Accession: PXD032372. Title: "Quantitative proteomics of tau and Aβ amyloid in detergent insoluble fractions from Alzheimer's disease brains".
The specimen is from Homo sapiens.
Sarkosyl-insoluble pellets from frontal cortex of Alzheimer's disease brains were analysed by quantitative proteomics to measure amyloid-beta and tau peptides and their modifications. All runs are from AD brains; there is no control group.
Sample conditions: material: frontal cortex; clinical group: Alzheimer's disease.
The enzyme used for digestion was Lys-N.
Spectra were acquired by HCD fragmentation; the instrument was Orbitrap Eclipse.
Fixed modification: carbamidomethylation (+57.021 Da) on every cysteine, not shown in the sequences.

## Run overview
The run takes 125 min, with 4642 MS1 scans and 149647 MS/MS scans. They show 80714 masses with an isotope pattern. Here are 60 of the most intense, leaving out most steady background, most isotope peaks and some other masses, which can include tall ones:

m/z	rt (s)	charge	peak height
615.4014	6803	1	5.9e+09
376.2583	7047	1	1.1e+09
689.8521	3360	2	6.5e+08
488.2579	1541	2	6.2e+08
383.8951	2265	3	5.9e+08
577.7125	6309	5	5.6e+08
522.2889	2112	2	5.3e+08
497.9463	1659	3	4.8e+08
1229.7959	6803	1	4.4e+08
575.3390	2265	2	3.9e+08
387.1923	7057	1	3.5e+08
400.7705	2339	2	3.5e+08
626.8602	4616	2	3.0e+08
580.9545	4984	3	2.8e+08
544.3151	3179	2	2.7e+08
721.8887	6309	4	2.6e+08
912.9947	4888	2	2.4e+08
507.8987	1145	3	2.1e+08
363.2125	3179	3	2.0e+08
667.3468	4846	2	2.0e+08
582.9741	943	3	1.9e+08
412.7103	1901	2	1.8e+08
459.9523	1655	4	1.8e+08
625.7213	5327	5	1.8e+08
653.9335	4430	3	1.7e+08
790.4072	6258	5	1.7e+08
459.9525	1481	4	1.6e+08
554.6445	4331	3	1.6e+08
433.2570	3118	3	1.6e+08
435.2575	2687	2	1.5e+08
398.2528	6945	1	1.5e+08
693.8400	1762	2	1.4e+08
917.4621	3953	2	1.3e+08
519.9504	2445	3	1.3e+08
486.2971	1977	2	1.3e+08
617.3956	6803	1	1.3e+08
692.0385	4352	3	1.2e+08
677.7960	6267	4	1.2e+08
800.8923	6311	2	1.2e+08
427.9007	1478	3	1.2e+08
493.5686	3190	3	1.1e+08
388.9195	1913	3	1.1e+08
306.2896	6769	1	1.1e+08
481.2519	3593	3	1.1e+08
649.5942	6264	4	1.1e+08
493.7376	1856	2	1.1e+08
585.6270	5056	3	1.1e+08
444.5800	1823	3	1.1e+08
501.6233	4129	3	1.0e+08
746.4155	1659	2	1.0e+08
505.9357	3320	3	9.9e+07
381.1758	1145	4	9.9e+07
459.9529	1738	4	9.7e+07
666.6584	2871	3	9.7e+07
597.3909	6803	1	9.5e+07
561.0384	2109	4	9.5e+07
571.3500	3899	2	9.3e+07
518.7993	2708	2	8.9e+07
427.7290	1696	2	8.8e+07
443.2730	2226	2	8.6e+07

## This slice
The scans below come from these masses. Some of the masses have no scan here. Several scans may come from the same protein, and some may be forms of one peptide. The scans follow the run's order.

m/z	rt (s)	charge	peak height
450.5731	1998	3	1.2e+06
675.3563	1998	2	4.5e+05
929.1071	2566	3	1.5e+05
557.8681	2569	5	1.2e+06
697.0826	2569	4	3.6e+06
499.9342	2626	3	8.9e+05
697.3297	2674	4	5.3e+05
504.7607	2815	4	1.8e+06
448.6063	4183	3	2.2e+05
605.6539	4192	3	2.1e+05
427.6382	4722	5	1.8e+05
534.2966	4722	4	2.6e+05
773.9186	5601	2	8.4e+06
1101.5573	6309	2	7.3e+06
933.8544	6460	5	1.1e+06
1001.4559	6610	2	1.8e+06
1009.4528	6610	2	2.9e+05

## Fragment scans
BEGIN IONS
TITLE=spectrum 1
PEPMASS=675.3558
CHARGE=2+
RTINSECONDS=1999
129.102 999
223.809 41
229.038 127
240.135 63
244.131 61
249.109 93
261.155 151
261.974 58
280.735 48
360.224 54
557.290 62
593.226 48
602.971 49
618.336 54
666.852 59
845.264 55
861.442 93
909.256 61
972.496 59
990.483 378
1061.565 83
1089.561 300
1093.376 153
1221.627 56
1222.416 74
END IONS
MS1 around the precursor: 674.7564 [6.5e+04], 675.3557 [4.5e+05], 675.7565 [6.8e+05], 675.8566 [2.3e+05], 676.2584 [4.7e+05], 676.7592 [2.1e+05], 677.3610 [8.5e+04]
Putative peptide: KGPSYGLSAEVKN (90%)
Fragment ions: {"y2-NH3": 244.131, "y2": 261.155, "y3": 360.224, "precursor-NH3(2+)": 666.852, "b9": 861.442, "b10-H2O": 972.496, "b10": 990.483, "a11": 1061.565, "b11": 1089.561, "y12": 1221.627}

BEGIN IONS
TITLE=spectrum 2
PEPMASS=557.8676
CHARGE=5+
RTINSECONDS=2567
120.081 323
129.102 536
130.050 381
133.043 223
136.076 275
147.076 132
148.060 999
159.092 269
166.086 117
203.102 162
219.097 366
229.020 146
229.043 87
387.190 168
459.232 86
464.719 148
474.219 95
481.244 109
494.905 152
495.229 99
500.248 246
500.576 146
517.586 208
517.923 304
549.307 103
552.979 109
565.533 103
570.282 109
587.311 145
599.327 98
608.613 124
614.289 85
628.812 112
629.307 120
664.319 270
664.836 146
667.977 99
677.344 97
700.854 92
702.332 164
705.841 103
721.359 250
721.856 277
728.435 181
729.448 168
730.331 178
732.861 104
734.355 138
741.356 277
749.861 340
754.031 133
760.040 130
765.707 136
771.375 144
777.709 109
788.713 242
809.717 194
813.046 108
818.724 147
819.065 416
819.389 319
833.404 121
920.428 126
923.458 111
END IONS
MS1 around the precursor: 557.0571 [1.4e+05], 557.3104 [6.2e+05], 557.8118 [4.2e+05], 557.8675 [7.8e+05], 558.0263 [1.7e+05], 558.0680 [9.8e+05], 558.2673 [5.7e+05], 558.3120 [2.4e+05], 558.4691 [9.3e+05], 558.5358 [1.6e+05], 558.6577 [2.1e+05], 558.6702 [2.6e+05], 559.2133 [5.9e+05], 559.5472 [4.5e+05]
Putative peptide: KFQGIKHECQANGPEDLNRACIAE (90%)
Fragment ions: {"imm F": 120.081, "y1-H2O": 130.050, "imm C(cam)": 133.043, "y1": 148.060, "y2": 219.097, "b12(3+)": 481.244, "b13(3+)": 500.248, "b10(2+)": 628.812, "b11(2+)": 664.319, "y6-NH3": 702.332, "b12(2+)": 721.359, "b12(2+) isotope": 721.856, "b13-NH3(2+)": 741.356, "b13(2+)": 749.861, "b21(3+)": 818.724, "b21(3+) isotope": 819.065, "y7": 833.404, "b16(2+)": 920.428}

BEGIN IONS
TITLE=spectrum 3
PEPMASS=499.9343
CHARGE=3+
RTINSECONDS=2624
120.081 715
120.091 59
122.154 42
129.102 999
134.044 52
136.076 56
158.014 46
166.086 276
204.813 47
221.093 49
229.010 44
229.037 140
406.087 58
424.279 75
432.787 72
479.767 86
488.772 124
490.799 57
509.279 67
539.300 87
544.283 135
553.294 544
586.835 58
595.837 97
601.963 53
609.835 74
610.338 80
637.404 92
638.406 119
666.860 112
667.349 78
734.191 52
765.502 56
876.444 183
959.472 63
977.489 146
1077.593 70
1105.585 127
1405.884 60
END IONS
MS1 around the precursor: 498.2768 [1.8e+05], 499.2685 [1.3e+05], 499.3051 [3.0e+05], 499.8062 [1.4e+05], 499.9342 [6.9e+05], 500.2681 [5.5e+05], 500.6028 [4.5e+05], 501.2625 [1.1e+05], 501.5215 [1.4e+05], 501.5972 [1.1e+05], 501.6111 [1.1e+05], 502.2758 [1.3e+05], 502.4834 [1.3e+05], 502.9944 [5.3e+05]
Putative peptide: KTSTTVRTTEINF (90%)
Fragment ions: {"imm F": 120.081, "y1": 166.086, "b9-H2O(2+)": 479.767, "b9(2+)": 488.772, "b10-H2O(2+)": 544.283, "b10(2+)": 553.294, "b11(2+)": 609.835, "b11(2+) isotope": 610.338, "b12(2+)": 666.860, "a10": 1077.593, "b10": 1105.585}

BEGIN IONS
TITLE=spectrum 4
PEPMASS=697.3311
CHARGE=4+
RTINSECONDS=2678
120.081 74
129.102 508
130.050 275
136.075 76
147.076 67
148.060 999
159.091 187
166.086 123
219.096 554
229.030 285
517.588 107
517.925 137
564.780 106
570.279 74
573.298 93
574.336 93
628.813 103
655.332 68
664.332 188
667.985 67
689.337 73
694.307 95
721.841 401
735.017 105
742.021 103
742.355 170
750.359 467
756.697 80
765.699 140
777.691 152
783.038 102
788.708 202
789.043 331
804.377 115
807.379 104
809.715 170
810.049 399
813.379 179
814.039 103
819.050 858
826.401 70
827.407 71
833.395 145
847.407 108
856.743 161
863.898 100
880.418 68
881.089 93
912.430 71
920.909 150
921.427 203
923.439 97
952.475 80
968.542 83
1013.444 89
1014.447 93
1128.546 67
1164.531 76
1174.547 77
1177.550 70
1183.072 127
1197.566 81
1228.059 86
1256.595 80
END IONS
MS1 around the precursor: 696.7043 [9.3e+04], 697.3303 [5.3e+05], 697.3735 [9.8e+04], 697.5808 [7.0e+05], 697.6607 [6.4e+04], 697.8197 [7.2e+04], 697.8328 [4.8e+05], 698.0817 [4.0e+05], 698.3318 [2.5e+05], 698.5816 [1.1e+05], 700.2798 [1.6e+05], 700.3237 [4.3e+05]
Relative to scan 2, this peptide measures about 0.99 Da heavier. Shared peaks include that scan's b10(2+), b11(2+), y1, y2 and y7. Moved by the same mass, divided by the ion's charge: scan 2's b12(2+) to 721.841, b13(2+) to 750.359, b16(2+) to 920.909, b21(3+) to 819.050.
Putative peptide: KFQGIKHECQAN[Deamidated]GPEDLNRACIAE (98%)
Fragment ions: {"imm F": 120.081, "y1-H2O": 130.050, "y1": 148.060, "y2": 219.096, "b9(2+)": 564.780, "b5": 574.336, "b10(2+)": 628.813, "b11-H2O(2+)": 655.332, "b11(2+)": 664.332, "b12(2+)": 721.841, "b19(3+)": 742.021, "b19(3+) isotope": 742.355, "b13(2+)": 750.359, "b20(3+)": 765.699, "b21(3+)": 819.050, "y7": 833.395, "b22(3+)": 856.743, "b23(3+)": 880.418, "b16(2+)": 920.909, "b8": 968.542, "b9": 1128.546, "b21(2+)": 1228.059}

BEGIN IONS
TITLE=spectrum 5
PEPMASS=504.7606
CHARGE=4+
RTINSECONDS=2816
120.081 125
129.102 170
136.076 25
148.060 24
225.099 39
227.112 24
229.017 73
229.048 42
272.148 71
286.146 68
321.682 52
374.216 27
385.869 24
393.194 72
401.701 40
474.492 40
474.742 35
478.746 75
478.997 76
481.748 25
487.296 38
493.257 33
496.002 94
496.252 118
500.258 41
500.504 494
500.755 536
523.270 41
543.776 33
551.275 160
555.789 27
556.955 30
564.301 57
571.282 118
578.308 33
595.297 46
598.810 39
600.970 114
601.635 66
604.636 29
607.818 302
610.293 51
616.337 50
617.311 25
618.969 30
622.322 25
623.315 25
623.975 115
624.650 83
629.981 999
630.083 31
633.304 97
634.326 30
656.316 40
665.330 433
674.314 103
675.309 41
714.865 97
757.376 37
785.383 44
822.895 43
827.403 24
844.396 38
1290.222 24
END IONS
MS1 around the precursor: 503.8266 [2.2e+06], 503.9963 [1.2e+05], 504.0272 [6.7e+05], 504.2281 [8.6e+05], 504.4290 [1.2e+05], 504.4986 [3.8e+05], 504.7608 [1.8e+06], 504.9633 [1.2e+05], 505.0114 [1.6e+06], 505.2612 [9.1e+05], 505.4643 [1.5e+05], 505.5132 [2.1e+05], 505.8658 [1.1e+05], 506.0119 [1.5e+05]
Putative peptide: KSRSEVDLTRSFSFRNS (99%)
Fragment ions: {"imm F": 120.081, "b5-NH3(2+)": 286.146, "b7-NH3(2+)": 393.194, "b7(2+)": 401.701, "precursor-H2O(4+)": 500.258, "precursor-NH3(4+)": 500.504, "y8(2+)": 500.755, "y4": 523.270, "y9(2+)": 551.275, "b5-NH3": 571.282, "b10-NH3(2+)": 578.308, "y10-H2O(2+)": 598.810, "y15(3+)": 600.970, "y10(2+)": 607.818, "y5": 610.293, "y16(3+)": 629.981, "y11-H2O(2+)": 656.316, "y11(2+)": 665.330, "y12(2+)": 714.865, "b7-NH3": 785.383, "y14(2+)": 822.895, "y7": 844.396}

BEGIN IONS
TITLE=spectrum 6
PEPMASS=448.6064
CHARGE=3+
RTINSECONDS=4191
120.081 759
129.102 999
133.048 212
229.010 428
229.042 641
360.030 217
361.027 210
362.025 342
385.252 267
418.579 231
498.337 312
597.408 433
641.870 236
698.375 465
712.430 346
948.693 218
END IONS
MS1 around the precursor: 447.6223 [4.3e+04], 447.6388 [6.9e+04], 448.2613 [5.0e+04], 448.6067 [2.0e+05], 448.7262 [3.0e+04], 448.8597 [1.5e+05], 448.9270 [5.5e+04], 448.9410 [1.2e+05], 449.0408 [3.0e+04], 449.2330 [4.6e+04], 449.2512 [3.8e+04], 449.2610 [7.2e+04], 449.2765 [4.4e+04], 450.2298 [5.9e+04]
Putative peptide: KLDFKDVLLRP (90%)
Fragment ions: {"imm F": 120.081, "y3": 385.252, "y4": 498.337, "y5": 597.408, "y6": 712.430}

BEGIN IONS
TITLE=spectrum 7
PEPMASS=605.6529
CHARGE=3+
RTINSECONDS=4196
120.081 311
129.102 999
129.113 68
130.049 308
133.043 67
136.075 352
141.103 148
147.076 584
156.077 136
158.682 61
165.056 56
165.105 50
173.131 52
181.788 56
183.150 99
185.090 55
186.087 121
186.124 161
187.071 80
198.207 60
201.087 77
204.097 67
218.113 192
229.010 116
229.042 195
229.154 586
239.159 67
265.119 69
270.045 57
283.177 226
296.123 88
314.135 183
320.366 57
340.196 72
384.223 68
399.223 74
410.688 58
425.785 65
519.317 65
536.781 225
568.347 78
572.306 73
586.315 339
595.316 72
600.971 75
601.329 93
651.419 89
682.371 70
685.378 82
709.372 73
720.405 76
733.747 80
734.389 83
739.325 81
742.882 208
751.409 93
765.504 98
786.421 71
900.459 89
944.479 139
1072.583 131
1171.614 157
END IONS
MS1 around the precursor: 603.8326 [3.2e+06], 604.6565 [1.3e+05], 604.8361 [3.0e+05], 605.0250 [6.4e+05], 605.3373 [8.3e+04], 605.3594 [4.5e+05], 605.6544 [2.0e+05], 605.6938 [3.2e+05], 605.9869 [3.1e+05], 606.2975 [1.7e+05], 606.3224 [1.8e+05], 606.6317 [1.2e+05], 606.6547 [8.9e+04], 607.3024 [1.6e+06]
Putative peptide: KCDLRSAIQVPTDLAQ (90%)
Fragment ions: {"imm R": 129.113, "y1-NH3": 130.049, "imm C(cam)": 133.043, "y1": 147.076, "y2-NH3": 201.087, "y2": 218.113, "internal PTD-H2O": 296.123, "internal PTD": 314.135, "b9(2+)": 536.781, "b10(2+)": 586.315, "b13(2+)": 742.882, "b10": 1171.614}

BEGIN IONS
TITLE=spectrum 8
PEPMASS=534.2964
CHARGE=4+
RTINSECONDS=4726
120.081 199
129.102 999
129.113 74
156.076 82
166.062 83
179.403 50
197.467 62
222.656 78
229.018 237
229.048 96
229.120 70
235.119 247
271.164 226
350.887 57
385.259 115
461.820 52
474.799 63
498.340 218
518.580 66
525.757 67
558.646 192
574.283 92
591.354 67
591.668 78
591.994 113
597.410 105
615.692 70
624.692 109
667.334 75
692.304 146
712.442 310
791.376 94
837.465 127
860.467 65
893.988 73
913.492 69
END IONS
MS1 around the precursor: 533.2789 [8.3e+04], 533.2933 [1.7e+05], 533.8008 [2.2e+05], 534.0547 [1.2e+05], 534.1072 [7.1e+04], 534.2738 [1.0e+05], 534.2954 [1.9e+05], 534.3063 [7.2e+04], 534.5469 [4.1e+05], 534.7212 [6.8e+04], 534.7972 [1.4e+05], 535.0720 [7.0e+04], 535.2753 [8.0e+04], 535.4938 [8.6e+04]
Relative to scan 6, the neutral mass is about 790.36 Da heavier. Shared peaks include that scan's y3, y4, y5 and y6.
Putative peptide: PHIDNDVKLDFKDVLLRP (99%)
Fragment ions: {"imm F": 120.081, "imm R": 129.113, "b2": 235.119, "y3": 385.259, "y4": 498.340, "b10(2+)": 574.283, "y5": 597.410, "b6": 692.304, "y6": 712.442, "b7": 791.376, "y15(2+)": 893.988}

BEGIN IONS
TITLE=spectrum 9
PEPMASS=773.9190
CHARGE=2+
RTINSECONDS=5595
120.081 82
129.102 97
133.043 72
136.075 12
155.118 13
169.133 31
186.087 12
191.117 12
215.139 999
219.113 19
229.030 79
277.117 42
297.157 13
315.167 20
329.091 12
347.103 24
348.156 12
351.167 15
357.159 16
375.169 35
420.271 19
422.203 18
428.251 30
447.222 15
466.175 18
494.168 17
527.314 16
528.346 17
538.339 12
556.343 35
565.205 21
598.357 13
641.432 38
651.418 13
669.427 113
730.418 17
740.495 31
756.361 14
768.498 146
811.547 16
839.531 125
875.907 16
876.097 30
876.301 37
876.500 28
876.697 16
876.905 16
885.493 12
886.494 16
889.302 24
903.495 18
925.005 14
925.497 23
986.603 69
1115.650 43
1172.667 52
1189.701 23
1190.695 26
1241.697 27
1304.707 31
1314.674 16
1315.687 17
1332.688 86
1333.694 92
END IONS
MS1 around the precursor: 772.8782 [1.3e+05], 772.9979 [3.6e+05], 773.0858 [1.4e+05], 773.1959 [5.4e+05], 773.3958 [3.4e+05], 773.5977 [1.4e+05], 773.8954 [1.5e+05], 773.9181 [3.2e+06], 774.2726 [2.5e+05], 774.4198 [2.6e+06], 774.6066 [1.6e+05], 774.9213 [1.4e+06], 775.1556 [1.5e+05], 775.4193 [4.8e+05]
Putative peptide: KLGGSLIVAFEGCPV (99%)
Fragment ions: {"imm F": 120.081, "imm C(cam)": 133.043, "internal AF-CO": 191.117, "y2": 215.139, "internal AF": 219.113, "internal FE": 277.117, "internal LGGS": 315.167, "internal EGC-H2O": 329.091, "internal EGC": 347.103, "internal AFE": 348.156, "y3-H2O": 357.159, "y3": 375.169, "b9(2+)": 420.271, "internal VAFE": 447.222, "internal FEGC": 494.168, "a6": 528.346, "b6-H2O": 538.339, "b6": 556.343, "a7": 641.432, "b7-H2O": 651.418, "b7": 669.427, "b8": 768.498, "b9": 839.531, "b10": 986.603, "b11": 1115.650, "b12": 1172.667, "a13": 1304.707, "b13-H2O": 1314.674, "b13-H2O isotope": 1315.687, "b13": 1332.688, "b13 isotope": 1333.694}

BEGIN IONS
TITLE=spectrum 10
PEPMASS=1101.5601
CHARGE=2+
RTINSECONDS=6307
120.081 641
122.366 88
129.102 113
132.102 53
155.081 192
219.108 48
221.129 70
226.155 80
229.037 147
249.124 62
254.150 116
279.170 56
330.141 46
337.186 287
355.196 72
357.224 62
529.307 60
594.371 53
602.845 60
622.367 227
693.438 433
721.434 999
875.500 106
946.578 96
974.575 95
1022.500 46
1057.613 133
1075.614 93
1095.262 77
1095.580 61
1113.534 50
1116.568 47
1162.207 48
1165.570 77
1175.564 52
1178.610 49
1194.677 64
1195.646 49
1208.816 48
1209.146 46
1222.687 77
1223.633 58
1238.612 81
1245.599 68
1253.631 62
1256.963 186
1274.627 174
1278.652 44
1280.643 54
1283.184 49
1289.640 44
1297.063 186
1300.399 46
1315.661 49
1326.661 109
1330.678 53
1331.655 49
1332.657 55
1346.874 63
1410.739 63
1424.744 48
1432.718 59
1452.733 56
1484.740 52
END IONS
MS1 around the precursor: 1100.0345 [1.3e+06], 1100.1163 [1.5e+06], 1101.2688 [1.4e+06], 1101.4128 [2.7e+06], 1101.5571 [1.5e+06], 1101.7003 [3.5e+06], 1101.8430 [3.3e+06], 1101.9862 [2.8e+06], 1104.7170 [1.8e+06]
Putative peptide: KVNESSLNWPQLENIGNFI (25%) / ESNHERRLRSLTISASGSTT (10%)
Fragment ions (best match): {"imm F": 120.081, "y1": 132.102, "y2": 279.170, "y11": 1330.678}

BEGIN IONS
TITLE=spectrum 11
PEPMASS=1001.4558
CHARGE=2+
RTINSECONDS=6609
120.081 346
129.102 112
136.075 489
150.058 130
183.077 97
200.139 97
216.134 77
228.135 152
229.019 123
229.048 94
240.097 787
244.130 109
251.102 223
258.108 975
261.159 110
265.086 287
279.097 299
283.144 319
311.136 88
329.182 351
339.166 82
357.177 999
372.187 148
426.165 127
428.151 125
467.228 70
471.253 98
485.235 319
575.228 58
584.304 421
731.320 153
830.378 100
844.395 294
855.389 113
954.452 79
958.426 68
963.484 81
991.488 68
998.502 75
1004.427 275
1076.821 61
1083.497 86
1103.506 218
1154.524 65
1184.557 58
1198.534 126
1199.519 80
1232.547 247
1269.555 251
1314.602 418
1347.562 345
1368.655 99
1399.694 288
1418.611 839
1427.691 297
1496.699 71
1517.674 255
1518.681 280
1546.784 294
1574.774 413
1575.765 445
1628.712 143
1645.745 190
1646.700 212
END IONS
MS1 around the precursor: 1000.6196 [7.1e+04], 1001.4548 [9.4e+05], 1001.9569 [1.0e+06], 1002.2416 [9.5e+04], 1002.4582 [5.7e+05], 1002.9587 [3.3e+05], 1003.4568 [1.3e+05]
Putative peptide: [Acetyl]-ASGVQVADEVCRIFYDM (99%)
Fragment ions: {"imm F": 120.081, "imm Y": 136.075, "y1": 150.058, "b2-H2O": 183.077, "internal VQ-CO": 200.139, "internal VQ": 228.135, "b3-H2O": 240.097, "internal SGV": 244.130, "internal YD-CO": 251.102, "b3": 258.108, "internal IF": 261.159, "y2": 265.086, "internal YD": 279.097, "internal FY-CO": 283.144, "internal FY": 311.136, "a4": 329.182, "b4-H2O": 339.166, "b4": 357.177, "internal SGVQ": 372.187, "internal FYD": 426.165, "y3": 428.151, "b5-H2O": 467.228, "b5": 485.235, "y4": 575.228, "b6": 584.304, "y6": 844.395, "y7": 1004.427, "y8": 1103.506, "y9": 1232.547, "b12": 1314.602, "y10": 1347.562, "a13": 1399.694, "y11": 1418.611, "b13": 1427.691, "y12": 1517.674, "y12 isotope": 1518.681, "b14": 1574.774, "b14 isotope": 1575.765, "y13-NH3": 1628.712, "y13": 1645.745}

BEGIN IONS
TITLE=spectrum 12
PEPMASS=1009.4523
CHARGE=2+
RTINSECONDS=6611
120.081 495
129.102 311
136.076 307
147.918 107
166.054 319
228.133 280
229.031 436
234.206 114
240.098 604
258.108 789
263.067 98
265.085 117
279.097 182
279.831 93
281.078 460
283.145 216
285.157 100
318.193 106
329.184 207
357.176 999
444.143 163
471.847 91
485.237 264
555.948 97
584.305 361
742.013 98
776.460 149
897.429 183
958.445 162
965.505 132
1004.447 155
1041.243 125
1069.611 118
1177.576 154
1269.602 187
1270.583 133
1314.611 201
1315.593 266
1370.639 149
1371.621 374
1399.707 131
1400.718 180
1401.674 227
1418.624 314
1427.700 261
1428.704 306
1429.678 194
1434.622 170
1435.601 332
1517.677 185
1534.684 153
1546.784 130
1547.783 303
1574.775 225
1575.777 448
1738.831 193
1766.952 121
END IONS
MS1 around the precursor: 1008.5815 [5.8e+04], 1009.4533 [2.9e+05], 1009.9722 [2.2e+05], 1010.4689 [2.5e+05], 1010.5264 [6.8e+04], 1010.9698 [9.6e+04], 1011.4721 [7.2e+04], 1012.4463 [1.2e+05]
Against scan 11, this peptide measures about 15.99 Da heavier. Recurring here: scan 11's b3, b4, b5, b6, b12, b13 and b14. Moved by the same mass: scan 11's y1 to 166.054, y2 to 281.078, y3 to 444.143, y11 to 1434.622.
Putative peptide: [Acetyl]-ASGVQVADEVCRIFYDM[Oxidation] (99%)
Fragment ions: {"imm F": 120.081, "imm Y": 136.076, "y1": 166.054, "internal VQ": 228.133, "b3-H2O": 240.098, "b3": 258.108, "y2-H2O": 263.067, "internal YD": 279.097, "y2": 281.078, "internal GVQ": 285.157, "a4": 329.184, "b4": 357.176, "y3": 444.143, "b5": 485.237, "b6": 584.305, "b12": 1314.611, "a13": 1399.707, "a13 isotope": 1400.718, "b13": 1427.700, "b13 isotope": 1428.704, "y11": 1434.622, "b14": 1574.775}

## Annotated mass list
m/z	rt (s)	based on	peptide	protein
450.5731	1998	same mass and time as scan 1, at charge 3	KGPSYGLSAEVKN	CNN3 (or a close relative)
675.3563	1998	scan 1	KGPSYGLSAEVKN	CNN3 (or a close relative)
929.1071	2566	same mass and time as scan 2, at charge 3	KFQGIKHECQANGPEDLNRACIAE	DSTN
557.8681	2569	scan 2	KFQGIKHECQANGPEDLNRACIAE	DSTN
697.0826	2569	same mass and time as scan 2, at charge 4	KFQGIKHECQANGPEDLNRACIAE	DSTN
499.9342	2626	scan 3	KTSTTVRTTEINF	CRABP1 (or a close relative)
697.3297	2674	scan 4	KFQGIKHECQAN[Deamidated]GPEDLNRACIAE	DSTN
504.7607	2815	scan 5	KSRSEVDLTRSFSFRNS	GMPR2
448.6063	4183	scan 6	KLDFKDVLLRP	GMPR2 (or a close relative)
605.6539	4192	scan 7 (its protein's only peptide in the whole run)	KCDLRSAIQVPTDLAQ	RAB33B (rests on one peptide)
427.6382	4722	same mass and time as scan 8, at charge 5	PHIDNDVKLDFKDVLLRP	GMPR2
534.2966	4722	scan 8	PHIDNDVKLDFKDVLLRP	GMPR2
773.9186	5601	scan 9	KLGGSLIVAFEGCPV	DSTN
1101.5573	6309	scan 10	KVNESSLNWPQLENIGNFI (only a guess)	CNN3, if the peptide is right
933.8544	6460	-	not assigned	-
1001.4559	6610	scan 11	[Acetyl]-ASGVQVADEVCRIFYDM	DSTN
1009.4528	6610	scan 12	[Acetyl]-ASGVQVADEVCRIFYDM[Oxidation]	DSTN

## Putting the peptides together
- Scans 2, 4, 9, 11 and 12: 3 peptides of Destrin (DSTN, P60981). These scans cover residues 2-18 and 127-165 of its 165 residues.
- Scans 5, 6 and 8: 3 peptides of GMP reductase 2 (GMPR2, Q9P2T1). These scans cover residues 2-19 and 25-41 of its 348 residues. 1 of the peptides could also come from a close relative.